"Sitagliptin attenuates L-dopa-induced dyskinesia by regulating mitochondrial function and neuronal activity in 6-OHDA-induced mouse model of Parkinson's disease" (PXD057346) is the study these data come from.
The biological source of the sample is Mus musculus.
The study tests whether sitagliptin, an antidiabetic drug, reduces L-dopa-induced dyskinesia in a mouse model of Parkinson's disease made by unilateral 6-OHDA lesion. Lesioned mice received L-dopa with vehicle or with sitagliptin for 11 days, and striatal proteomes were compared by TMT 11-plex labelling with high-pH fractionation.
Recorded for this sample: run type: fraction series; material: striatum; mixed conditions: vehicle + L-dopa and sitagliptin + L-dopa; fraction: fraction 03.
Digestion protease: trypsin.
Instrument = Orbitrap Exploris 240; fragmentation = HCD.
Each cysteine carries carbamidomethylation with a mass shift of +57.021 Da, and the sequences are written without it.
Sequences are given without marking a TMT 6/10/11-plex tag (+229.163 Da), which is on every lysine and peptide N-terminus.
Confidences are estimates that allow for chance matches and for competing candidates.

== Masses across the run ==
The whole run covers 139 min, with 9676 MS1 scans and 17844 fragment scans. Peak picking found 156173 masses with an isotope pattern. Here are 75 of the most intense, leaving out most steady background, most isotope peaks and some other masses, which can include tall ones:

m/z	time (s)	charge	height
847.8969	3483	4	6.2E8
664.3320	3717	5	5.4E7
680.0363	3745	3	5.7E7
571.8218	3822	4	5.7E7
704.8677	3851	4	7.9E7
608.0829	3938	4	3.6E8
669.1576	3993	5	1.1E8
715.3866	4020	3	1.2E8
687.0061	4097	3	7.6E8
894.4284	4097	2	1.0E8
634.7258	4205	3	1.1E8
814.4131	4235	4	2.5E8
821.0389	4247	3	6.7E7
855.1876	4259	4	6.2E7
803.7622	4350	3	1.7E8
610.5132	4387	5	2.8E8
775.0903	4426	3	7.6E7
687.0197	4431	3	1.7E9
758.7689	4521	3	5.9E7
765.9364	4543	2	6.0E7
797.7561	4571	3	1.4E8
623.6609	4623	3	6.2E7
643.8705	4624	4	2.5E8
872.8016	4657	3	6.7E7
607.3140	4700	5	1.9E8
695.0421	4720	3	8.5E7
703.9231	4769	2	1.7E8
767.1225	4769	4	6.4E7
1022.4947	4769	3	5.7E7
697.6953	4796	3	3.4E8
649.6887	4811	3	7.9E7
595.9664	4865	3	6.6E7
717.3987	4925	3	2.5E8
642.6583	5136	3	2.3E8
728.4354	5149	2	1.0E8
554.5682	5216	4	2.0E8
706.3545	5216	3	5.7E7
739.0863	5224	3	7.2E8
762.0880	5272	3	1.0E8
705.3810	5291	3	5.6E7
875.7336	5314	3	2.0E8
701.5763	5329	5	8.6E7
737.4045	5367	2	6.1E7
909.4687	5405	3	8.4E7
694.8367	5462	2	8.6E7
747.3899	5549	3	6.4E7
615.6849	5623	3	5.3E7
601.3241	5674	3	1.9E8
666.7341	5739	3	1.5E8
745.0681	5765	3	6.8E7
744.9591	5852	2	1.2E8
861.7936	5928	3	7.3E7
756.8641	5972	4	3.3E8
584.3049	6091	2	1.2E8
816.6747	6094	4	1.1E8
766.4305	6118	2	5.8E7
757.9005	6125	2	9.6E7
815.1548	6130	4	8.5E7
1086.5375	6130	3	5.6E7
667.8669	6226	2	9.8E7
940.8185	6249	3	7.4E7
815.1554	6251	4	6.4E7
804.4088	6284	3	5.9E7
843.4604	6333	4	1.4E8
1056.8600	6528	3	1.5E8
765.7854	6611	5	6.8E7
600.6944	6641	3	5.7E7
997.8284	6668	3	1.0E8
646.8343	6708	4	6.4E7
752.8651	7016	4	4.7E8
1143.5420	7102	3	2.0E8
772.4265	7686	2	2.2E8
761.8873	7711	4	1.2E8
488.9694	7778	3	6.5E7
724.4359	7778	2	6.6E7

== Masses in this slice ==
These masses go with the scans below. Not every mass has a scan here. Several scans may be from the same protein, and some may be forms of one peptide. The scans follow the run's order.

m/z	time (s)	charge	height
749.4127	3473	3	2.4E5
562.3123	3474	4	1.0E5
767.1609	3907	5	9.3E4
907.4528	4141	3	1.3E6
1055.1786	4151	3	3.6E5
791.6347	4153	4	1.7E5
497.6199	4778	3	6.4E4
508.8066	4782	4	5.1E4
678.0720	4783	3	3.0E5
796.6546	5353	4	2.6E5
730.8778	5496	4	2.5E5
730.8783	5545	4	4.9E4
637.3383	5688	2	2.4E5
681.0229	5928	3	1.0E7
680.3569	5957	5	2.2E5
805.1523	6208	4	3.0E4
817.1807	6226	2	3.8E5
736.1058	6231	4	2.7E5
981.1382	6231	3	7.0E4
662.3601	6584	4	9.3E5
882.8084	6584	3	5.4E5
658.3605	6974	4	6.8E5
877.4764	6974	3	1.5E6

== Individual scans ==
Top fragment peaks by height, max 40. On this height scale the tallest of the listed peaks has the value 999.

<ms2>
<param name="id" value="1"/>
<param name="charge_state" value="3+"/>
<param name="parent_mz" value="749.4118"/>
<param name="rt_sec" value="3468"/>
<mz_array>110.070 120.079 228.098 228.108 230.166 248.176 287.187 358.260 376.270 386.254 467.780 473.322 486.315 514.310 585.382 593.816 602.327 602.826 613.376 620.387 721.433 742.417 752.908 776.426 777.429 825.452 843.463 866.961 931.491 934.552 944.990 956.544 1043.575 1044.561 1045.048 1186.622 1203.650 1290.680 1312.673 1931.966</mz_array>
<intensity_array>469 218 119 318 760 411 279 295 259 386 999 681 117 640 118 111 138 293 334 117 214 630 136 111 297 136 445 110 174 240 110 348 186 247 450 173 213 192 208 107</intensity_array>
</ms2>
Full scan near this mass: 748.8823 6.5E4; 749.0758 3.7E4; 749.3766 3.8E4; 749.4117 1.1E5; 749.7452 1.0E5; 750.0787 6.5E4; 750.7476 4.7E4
Match: GVQVETISPGDGRTFPK
Confidence in the match: almost certain
Protein: Peptidyl-prolyl cis-trans isomerase FKBP1A (Fkbp1a, P26883)
Ions assigned: y6(2+) at 467.780, cleaved tag at 230.166, y2 at 473.322, b3 at 514.310, b5 at 742.417, b6 at 843.463, b2 at 386.254, b7 at 956.544, b4 at 613.376, a2 at 358.260, b1 at 287.187, y1 at 376.270, y6 at 934.552, immonium F at 120.079, y4 at 721.433, y9 at 1203.650, b11 at 1312.673, y10 at 1290.680, b8 at 1043.575, y9-17 at 1186.622, y9(2+) at 602.327, b6-18 at 825.452, y12(2+) at 752.908, a4 at 585.382, a3 at 486.315, y3 at 620.387, y9-17(2+) at 593.816, y14(2+) at 866.961

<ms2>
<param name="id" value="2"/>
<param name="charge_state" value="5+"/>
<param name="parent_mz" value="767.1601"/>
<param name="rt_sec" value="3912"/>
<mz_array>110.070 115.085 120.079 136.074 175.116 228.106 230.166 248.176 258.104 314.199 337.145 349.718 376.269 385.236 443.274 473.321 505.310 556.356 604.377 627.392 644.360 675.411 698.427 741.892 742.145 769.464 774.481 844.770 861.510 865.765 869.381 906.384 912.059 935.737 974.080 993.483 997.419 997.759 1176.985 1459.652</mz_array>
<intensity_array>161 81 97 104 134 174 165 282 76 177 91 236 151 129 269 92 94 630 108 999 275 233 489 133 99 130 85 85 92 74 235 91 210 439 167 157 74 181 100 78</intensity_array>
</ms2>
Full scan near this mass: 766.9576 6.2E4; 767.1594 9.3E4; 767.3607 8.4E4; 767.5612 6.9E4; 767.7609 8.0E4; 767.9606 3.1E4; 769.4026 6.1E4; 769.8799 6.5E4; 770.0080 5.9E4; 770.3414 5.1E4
Match: AAALAAAAADAPQRNQEEDCTPRDDFSDVEQLR selected as M+1
Confidence in the match: highly likely
Protein: NEDD4 family-interacting protein 2 (Ndfip2, Q91ZP6)
Ions assigned: b5 at 627.392, b4 at 556.356, b6 at 698.427, y23(3+) at 935.737, y5 at 644.360, b3 at 443.274, y14(2+) at 869.381, y22(3+) at 912.059, y25(3+) at 997.759, y24(3+) at 974.080, cleaved tag at 230.166, y8 at 993.483, y1 at 175.116, b7 at 769.464, y19(2+) at 1176.985, immonium F at 120.079, y12-17 at 1459.652, QE internal at 258.104

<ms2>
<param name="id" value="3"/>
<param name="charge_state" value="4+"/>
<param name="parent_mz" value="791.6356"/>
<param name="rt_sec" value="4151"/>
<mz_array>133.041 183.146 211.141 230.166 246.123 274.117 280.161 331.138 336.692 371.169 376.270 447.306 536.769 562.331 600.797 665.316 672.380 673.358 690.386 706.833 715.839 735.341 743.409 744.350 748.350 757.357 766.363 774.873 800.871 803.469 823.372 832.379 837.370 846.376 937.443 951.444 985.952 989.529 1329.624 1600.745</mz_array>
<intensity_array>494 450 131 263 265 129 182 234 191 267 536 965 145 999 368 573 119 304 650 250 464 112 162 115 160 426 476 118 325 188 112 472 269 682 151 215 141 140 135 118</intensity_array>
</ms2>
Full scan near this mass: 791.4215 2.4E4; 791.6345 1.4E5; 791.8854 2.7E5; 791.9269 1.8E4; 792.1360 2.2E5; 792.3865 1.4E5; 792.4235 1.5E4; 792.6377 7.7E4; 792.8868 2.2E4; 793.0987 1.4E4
Match: LREDAEEQETTCPICLGEIQN(deam)AK
Confidence in the match: almost certain
Protein: Probable E3 ubiquitin-protein ligase DTX3 (Dtx3, Q80V91)
Ions assigned: y3 at 562.331, y2 at 447.306, b12(2+) at 846.376, y4 at 690.386, b9(2+) at 665.316, y1 at 376.270, immonium C(cam) at 133.041, b11(2+) at 766.363, b10(2+) at 715.839, PI-28 internal at 183.146, b11-18(2+) at 757.357, b8(2+) at 600.797, y4-17 at 673.358, b12-18(2+) at 837.370, CPI internal at 371.169, IC-28 internal at 246.123, cleaved tag at 230.166, b10-18(2+) at 706.833, CLG internal at 331.138, b14(2+) at 951.444, y5 at 803.469, b4 at 743.409, b7(2+) at 536.769, y7 at 989.529, b9 at 1329.624, PI internal at 211.141, IC internal at 274.117, y4-18 at 672.380

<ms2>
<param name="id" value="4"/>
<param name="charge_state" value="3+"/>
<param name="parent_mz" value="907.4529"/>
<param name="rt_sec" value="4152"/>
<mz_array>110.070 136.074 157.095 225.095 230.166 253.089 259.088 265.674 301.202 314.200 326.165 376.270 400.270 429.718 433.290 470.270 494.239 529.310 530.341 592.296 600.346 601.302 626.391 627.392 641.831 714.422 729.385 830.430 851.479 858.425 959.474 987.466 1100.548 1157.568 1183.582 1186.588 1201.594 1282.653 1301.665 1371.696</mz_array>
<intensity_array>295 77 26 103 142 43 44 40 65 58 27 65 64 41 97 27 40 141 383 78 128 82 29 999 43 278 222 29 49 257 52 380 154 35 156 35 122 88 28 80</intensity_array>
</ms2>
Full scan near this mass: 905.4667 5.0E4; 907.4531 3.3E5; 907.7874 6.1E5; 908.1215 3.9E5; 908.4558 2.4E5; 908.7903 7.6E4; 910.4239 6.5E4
Match: AVEAEEELTVAYGYDHSPPGK
Confidence in the match: almost certain
Protein: Histone-lysine N-methyltransferase SETD7 (Setd7, Q8VHL1)
Ions assigned: y4 at 627.392, y3 at 530.341, b7 at 987.466, immonium H at 110.070, y5 at 714.422, b6 at 858.425, b5 at 729.385, b9-18 at 1183.582, b8 at 1100.548, cleaved tag at 230.166, b3 at 529.310, b4 at 600.346, b9 at 1201.594, HS internal at 225.095, y2 at 433.290, b10-18 at 1282.653, b11 at 1371.696, immonium Y at 136.074, b1 at 301.202, y1 at 376.270, b2 at 400.270, y4(2+) at 314.200, a7 at 959.474, y6 at 851.479, EE internal at 259.088, DH internal at 253.089, y3(2+) at 265.674, y9 at 1186.588, a6 at 830.430

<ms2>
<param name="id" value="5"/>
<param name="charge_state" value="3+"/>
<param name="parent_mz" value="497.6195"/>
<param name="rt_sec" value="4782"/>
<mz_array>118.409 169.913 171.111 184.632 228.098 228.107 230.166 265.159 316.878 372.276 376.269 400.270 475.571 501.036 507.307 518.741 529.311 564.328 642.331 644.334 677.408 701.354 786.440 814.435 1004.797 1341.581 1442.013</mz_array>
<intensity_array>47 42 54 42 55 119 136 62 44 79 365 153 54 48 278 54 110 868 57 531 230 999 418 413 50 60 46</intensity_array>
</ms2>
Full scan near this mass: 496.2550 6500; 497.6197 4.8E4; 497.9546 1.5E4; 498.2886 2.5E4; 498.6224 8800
Match: GLEDGLLGMK
Confidence in the match: almost certain
Protein: FK506-binding protein 15 (Fkbp15, Q6P9Q6)
Ions assigned: b5 at 701.354, y3 at 564.328, b4 at 644.334, a6 at 786.440, b6 at 814.435, y1 at 376.269, y2 at 507.307, y4 at 677.408, b2 at 400.270, cleaved tag at 230.166, b3 at 529.311, a2 at 372.276, GL internal at 171.111

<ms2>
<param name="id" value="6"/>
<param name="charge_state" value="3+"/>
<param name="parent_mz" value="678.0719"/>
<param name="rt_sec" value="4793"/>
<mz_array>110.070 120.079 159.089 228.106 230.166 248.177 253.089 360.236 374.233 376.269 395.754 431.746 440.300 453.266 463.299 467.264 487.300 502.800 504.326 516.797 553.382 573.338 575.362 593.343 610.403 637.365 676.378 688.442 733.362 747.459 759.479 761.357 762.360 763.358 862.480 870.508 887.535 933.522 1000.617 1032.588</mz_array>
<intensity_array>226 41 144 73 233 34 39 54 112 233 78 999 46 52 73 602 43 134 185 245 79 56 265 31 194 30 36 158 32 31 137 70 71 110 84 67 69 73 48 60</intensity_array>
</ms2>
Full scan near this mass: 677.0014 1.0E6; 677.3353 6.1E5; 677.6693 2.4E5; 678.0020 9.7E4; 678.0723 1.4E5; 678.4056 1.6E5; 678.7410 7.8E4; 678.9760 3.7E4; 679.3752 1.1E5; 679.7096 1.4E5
Match: PLLGHDAVIQALAQK
Confidence in the match: almost certain
Protein: Calmodulin-regulated spectrin-associated protein 2 (Camsap2, Q8C1B1)
Ions assigned: b6(2+) at 431.746, b7(2+) at 467.264, y3 at 575.362, b8(2+) at 516.797, cleaved tag at 230.166, y1 at 376.269, immonium H at 110.070, b4 at 610.403, y2 at 504.326, y4 at 688.442, y5 at 759.479, b5(2+) at 374.233, b6 at 862.480, b3 at 553.382, b7 at 933.522, y6 at 887.535, y6-17 at 870.508, b8 at 1032.588, b9(2+) at 573.338, y7 at 1000.617, b2 at 440.300, y2-17 at 487.300, HD internal at 253.089, b5 at 747.459, b10(2+) at 637.365

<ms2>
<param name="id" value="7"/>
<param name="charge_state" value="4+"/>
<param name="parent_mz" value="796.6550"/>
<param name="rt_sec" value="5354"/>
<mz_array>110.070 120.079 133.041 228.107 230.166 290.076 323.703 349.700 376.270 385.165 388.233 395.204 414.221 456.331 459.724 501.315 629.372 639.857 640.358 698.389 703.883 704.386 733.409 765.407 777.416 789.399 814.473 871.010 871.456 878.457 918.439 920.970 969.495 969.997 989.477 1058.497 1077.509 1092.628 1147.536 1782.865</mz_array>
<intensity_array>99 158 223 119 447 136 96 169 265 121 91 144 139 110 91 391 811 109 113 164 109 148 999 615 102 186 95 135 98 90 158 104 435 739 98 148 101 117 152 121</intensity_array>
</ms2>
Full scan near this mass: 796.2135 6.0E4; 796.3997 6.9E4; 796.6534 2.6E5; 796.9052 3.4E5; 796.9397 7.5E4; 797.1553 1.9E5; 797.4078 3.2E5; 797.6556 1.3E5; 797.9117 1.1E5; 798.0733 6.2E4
Match: GTLQCEASAVPSAEFQWFKDD(-h2o)K
Confidence in the match: about even
Other contenders: GTLQCEASAVPSAEFQWFKD(-h2o)DK - about even
Protein: Neurotrimin (Ntm, Q99PJ0)
Ions assigned for the leading candidate: b4 at 629.372, y12(2+) M+1 at 969.997, cleaved tag at 230.166, y12(2+) at 969.495, b3 at 501.315, y1 at 376.270, immonium C(cam) at 133.041, b5 at 789.399, b6 at 918.439, immonium F at 120.079, b9 at 1147.536, b8-18 at 1058.497, y7(2+) M+1 at 704.386, PSAE internal at 385.165, y5 at 1092.628, y6(2+) M+1 at 640.358, y6(2+) at 639.857, y7(2+) at 703.883, y11(2+) at 920.970, y8(2+) at 777.416, b7 at 989.477, b2 at 388.233

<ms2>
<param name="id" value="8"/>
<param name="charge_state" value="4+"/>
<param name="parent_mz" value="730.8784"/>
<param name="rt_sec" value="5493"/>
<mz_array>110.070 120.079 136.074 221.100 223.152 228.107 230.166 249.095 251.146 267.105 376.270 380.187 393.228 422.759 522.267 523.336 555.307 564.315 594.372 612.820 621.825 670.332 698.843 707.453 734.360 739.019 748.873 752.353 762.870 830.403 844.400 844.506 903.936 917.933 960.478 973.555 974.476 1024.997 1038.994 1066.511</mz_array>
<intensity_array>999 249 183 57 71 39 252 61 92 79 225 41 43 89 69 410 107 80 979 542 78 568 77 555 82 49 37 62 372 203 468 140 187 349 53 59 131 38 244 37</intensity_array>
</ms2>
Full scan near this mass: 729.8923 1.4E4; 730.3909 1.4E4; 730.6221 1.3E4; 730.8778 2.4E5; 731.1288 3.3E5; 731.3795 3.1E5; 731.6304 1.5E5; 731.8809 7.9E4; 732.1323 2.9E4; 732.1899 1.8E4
Match: YETEKN(deam)N(deam)GAGYFLEHLAFK
Confidence in the match: almost certain
Protein: Cytochrome b-c1 complex subunit 1, mitochondrial (Uqcrc1, Q9CZ13)
Ions assigned: immonium H at 110.070, y3 at 594.372, b7(2+) at 670.332, y4 at 707.453, b6(2+) at 612.820, b11(2+) at 844.400, y2 at 523.336, b10(2+) at 762.870, b12(2+) at 917.933, cleaved tag at 230.166, immonium F at 120.079, b14(2+) at 1038.994, y1 at 376.270, immonium Y at 136.074, y5 at 844.506, b13(2+) at 974.476, b5(2+) at 555.307, HL internal at 251.146, y5(2+) at 422.759, b9(2+) at 734.360, EH internal at 267.105, b8(2+) at 698.843, HL-28 internal at 223.152, b2 at 522.267, b4 at 752.353, EH-18 internal at 249.095, y6 at 973.555, b1 at 393.228, LEH internal at 380.187

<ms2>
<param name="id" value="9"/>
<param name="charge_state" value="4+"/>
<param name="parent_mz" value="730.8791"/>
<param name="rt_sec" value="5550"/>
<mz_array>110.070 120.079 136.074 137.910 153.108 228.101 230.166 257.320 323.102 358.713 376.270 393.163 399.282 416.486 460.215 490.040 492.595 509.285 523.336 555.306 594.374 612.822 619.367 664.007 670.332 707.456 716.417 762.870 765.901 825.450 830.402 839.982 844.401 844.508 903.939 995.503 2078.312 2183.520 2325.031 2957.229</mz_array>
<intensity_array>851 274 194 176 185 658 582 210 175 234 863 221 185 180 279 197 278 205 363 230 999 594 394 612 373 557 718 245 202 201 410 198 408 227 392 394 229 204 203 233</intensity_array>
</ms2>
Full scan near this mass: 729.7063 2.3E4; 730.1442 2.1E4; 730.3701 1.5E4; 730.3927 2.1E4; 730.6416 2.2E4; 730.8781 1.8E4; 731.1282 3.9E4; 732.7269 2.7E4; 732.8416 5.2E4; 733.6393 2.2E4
Same precursor as scan 8. Shared peaks include scan 8's b7(2+), b10(2+), b11(2+), y1, y2, y3, y4 and y5.
Match: YETEKN(deam)N(deam)GAGYFLEHLAFK
Confidence in the match: almost certain
Protein: Cytochrome b-c1 complex subunit 1, mitochondrial (Uqcrc1, Q9CZ13)
Ions assigned: y3 at 594.374, y1 at 376.270, immonium H at 110.070, b6(2+) at 612.822, cleaved tag at 230.166, y4 at 707.456, b11(2+) at 844.401, b7(2+) at 670.332, y2 at 523.336, immonium F at 120.079, b10(2+) at 762.870, b5(2+) at 555.306, y5 at 844.508, immonium Y at 136.074

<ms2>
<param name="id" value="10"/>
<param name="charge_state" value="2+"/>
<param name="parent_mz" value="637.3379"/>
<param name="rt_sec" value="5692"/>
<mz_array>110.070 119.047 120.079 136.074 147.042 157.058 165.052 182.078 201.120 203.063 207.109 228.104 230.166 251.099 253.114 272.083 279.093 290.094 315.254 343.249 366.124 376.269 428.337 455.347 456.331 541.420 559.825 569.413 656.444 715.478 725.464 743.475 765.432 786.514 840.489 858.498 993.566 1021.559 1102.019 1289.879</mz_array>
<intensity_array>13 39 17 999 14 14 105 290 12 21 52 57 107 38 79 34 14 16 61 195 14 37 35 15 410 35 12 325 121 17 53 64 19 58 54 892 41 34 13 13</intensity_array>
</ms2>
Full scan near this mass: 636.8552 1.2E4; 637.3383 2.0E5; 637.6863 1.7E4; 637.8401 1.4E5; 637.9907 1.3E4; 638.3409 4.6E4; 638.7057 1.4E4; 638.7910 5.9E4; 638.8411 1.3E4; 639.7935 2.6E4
Match: LIISSDYAY
Confidence in the match: almost certain
Protein: Peptidyl-prolyl cis-trans isomerase FKBP1A (Fkbp1a, P26883)
Ions assigned: immonium Y at 136.074, b6 at 858.498, b2 at 456.331, b3 at 569.413, y1 at 182.078, b1 at 343.249, b4 at 656.444, cleaved tag at 230.166, y2 at 253.114, b5 at 743.475, a1 at 315.254, b6-18 at 840.489, b5-18 at 725.464, a7 at 993.566, DY-28 internal at 251.099, a2 at 428.337, a3 at 541.420, b7 at 1021.559, SSD-18 internal at 272.083, SD internal at 203.063, a5 at 715.478, SSD internal at 290.094, DY internal at 279.093, SDY internal at 366.124, IS internal at 201.120

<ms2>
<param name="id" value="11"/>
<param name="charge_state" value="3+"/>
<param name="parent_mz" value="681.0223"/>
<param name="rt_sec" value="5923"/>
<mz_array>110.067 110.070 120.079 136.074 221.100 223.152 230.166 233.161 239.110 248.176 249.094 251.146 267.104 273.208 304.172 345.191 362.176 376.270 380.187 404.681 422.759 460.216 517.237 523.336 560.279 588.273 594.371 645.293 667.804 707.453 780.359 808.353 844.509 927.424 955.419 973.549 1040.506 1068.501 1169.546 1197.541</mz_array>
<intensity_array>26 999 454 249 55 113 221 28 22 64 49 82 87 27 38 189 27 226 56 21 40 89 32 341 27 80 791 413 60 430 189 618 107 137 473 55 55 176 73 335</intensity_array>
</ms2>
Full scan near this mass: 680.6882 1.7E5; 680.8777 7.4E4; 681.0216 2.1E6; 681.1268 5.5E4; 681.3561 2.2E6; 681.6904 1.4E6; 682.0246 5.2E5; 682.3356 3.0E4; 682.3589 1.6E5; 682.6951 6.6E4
Relative to scan 8, this peptide measures about 879.44 Da lighter. Shared peaks include that scan's y1, y2, y3, y4, y5, y5(2+) and y6.
Match: N(deam)N(deam)GAGYFLEHLAFK
Confidence in the match: almost certain
Protein: Cytochrome b-c1 complex subunit 1, mitochondrial (Uqcrc1, Q9CZ13)
Ions assigned: immonium H at 110.070, y3 at 594.371, b6 at 808.353, b7 at 955.419, immonium F at 120.079, y4 at 707.453, b5 at 645.293, y2 at 523.336, b9 at 1197.541, immonium Y at 136.074, y1 at 376.270, cleaved tag at 230.166, a6 at 780.359, b1 at 345.191, b8 at 1068.501, a7 at 927.424, HL-28 internal at 223.152, y5 at 844.509, b2 at 460.216, EH internal at 267.104, HL internal at 251.146, b4 at 588.273, a9 at 1169.546, b10(2+) at 667.804, LEH internal at 380.187, a8 at 1040.506, y6 at 973.549, EH-18 internal at 249.094, y5(2+) at 422.759, b3 at 517.237, a4 at 560.279, LEH-18 internal at 362.176, EH-28 internal at 239.110

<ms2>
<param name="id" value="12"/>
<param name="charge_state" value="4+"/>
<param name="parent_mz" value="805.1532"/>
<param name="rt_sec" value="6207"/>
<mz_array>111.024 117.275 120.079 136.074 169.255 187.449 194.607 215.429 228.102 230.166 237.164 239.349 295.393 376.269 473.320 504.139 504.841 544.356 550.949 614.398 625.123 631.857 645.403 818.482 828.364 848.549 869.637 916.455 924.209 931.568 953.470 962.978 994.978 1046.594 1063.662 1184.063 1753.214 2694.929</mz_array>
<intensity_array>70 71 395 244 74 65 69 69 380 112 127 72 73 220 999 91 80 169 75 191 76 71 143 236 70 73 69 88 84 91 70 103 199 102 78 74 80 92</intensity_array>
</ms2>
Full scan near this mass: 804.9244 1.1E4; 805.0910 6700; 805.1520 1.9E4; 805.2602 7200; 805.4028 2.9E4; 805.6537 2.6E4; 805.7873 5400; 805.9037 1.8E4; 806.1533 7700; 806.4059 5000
Match: LASLFGLDQATM(ox)GHGNEFFQYTAPK
Confidence in the match: highly likely
Protein: FK506-binding protein 15 (Fkbp15, Q6P9Q6)
Ions assigned: y2 at 473.320, immonium F at 120.079, immonium Y at 136.074, b6 at 818.482, y1 at 376.269, b4 at 614.398, y3 at 544.356, y4 at 645.403, y2(2+) at 237.164, cleaved tag at 230.166, b8 at 1046.594, b7 at 931.568

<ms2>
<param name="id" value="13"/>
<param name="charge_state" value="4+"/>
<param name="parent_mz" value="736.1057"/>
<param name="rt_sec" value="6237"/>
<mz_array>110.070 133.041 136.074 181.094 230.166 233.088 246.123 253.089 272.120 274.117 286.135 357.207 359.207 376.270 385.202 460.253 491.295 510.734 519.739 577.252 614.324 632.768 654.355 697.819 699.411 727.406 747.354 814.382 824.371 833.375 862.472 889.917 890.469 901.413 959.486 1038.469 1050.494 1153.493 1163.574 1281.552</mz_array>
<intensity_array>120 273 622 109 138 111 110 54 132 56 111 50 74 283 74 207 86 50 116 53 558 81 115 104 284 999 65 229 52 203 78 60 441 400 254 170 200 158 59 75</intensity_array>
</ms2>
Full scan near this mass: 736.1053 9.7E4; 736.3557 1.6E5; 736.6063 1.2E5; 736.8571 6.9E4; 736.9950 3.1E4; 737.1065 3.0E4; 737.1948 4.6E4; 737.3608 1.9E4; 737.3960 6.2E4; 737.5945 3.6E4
Match: ETPGLYCLLGDVLQDHSCYDK
Confidence in the match: almost certain
Protein: Tetratricopeptide repeat protein 27 (Ttc27, Q8CD92)
Ions assigned: b5 at 727.406, immonium Y at 136.074, b4 at 614.324, b6 at 890.469, y5 at 901.413, a5 at 699.411, y1 at 376.270, immonium C(cam) at 133.041, y4 at 814.382, b2 at 460.253, y12(2+) at 833.375, b7 at 1050.494, y6 at 1038.469, y7 at 1153.493, cleaved tag at 230.166, GDV internal at 272.120, immonium H at 110.070, y6(2+) at 519.739, y3 at 654.355, LGD internal at 286.135, CL-28 internal at 246.123, y9(2+) at 697.819, y2 at 491.295, y8-17(2+) at 632.768, a6 at 862.472, y8 at 1281.552, LGDV internal at 385.202, b1 at 359.207, y10(2+) at 747.354, y13(2+) at 889.917, b8 at 1163.574, CL internal at 274.117, DH internal at 253.089, y7(2+) at 577.252, y12-18(2+) at 824.371, y6-18(2+) at 510.734

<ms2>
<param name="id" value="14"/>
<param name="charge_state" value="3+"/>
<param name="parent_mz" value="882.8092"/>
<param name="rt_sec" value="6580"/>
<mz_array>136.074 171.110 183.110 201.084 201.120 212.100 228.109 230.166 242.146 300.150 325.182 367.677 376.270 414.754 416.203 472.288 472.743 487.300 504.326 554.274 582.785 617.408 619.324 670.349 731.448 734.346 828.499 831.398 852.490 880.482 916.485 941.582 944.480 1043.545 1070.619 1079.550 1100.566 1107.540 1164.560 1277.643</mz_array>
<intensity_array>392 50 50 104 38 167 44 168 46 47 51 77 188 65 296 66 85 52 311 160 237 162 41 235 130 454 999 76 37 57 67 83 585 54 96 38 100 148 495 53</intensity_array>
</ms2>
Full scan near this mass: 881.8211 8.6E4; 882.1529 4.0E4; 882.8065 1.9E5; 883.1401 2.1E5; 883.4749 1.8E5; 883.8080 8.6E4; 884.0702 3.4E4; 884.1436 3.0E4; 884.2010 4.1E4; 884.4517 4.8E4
Match: EIM(ox)DPLYGIAEVEIPNIQK
Confidence in the match: almost certain
Protein: Rho GTPase-activating protein 17 (Arhgap17, Q3UIA2)
Ions assigned: y5 at 828.499, b6 at 944.480, b8 at 1164.560, b4 at 734.346, immonium Y at 136.074, y2 at 504.326, b4-64 at 670.349, y1 at 376.270, cleaved tag at 230.166, PN internal at 212.100, y3 at 617.408, b7 at 1107.540, y4 at 731.448, AE internal at 201.084, b8-64 at 1100.566, y7 at 1070.619, y6 at 941.582, b5 at 831.398, a6 at 916.485, b2 at 472.288, y5(2+) at 414.754, b6-64 at 880.482, b7-64 at 1043.545, b9 at 1277.643, y2-17 at 487.300, IPN internal at 325.182, GI internal at 171.110, AEV internal at 300.150, IQ internal at 242.146, b3 at 619.324, y17-17(2+) at 1079.550

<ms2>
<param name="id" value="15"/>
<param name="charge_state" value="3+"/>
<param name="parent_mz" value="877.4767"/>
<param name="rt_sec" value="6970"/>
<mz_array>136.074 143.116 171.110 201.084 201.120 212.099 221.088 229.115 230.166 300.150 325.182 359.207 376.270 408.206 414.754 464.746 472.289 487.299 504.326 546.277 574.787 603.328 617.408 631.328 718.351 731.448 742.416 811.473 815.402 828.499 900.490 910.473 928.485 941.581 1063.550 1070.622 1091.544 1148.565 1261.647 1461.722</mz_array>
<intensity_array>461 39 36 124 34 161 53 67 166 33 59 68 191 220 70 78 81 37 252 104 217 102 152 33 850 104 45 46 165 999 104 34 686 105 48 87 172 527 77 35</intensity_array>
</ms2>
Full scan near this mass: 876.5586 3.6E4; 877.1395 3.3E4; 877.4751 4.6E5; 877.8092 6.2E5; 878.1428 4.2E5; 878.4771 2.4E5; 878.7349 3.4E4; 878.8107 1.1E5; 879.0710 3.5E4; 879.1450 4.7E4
Against scan 14, this peptide measures about 16.00 Da lighter. Shared peaks include that scan's y1, y2, y3, y4, y5, y5(2+), y6 and y7. Moved by the same mass: that scan's b3 to 603.328, b4 to 718.351, b5 to 815.402, b6 to 928.485, b7 to 1091.544.
Match: EIMDPLYGIAEVEIPNIQK
Confidence in the match: almost certain
Protein: Rho GTPase-activating protein 17 (Arhgap17, Q3UIA2)
Ions assigned: y5 at 828.499, b4 at 718.351, b6 at 928.485, b8 at 1148.565, immonium Y at 136.074, y2 at 504.326, y1 at 376.270, b7 at 1091.544, cleaved tag at 230.166, b5 at 815.402, PN internal at 212.099, y3 at 617.408, AE internal at 201.084, y6 at 941.581, y4 at 731.448, a6 at 900.490, b3 at 603.328, y7 at 1070.622, b2 at 472.289, b9 at 1261.647, y5(2+) at 414.754, b1 at 359.207, EV internal at 229.115, IPN internal at 325.182, YG internal at 221.088, a7 at 1063.550, y5-17 at 811.473, GI-28 internal at 143.116, y2-17 at 487.299, GI internal at 171.110, b11 at 1461.722, b6-18 at 910.473, EV-28 internal at 201.120, AEV internal at 300.150

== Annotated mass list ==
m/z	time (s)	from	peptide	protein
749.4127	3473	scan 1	GVQVETISPGDGRTFPK	Fkbp1a
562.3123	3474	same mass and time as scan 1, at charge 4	GVQVETISPGDGRTFPK	Fkbp1a
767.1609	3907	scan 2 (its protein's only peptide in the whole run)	AAALAAAAADAPQRNQEEDCTPRDDFSDVEQLR selected as M+1	Ndfip2 (rests on one peptide)
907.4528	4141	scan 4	AVEAEEELTVAYGYDHSPPGK	Setd7
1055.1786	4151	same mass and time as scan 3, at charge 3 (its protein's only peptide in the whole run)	LREDAEEQETTCPICLGEIQN(deam)AK	Dtx3 (rests on one peptide)
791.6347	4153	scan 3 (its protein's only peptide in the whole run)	LREDAEEQETTCPICLGEIQN(deam)AK	Dtx3 (rests on one peptide)
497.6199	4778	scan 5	GLEDGLLGMK	Fkbp15
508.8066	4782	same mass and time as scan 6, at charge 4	PLLGHDAVIQALAQK	Camsap2
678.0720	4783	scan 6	PLLGHDAVIQALAQK	Camsap2
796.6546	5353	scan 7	GTLQCEASAVPSAEFQWFKDD(-h2o)K (site uncertain)	Ntm
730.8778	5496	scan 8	YETEKN(deam)N(deam)GAGYFLEHLAFK	Uqcrc1
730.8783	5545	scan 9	YETEKN(deam)N(deam)GAGYFLEHLAFK	Uqcrc1
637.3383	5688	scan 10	LIISSDYAY	Fkbp1a
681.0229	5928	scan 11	N(deam)N(deam)GAGYFLEHLAFK	Uqcrc1
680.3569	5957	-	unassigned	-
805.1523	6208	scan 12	LASLFGLDQATM(ox)GHGNEFFQYTAPK	Fkbp15
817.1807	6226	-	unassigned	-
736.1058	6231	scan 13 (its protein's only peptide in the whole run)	ETPGLYCLLGDVLQDHSCYDK	Ttc27 (rests on one peptide)
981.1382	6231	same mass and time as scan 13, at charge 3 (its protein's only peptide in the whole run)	ETPGLYCLLGDVLQDHSCYDK	Ttc27 (rests on one peptide)
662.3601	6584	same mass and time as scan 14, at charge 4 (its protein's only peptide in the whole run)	EIM(ox)DPLYGIAEVEIPNIQK	Arhgap17 (rests on one peptide)
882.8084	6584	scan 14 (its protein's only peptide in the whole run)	EIM(ox)DPLYGIAEVEIPNIQK	Arhgap17 (rests on one peptide)
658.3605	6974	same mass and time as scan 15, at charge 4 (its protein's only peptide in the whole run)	EIMDPLYGIAEVEIPNIQK	Arhgap17 (rests on one peptide)
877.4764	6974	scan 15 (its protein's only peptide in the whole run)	EIMDPLYGIAEVEIPNIQK	Arhgap17 (rests on one peptide)

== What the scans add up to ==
- Scans 1 and 10: 2 peptides of Peptidyl-prolyl cis-trans isomerase FKBP1A (Fkbp1a, P26883). These scans cover residues 2-18 and 75-83 of its 108 residues.
- Scans 5 and 12: 2 peptides of FK506-binding protein 15 (Fkbp15, Q6P9Q6). These scans cover residues 21-45 and 239-248 of its 1216 residues.
- Scans 8, 9 and 11: 2 peptides of Cytochrome b-c1 complex subunit 1, mitochondrial (Uqcrc1, Q9CZ13). These scans cover residues 81-99 of its 480 residues.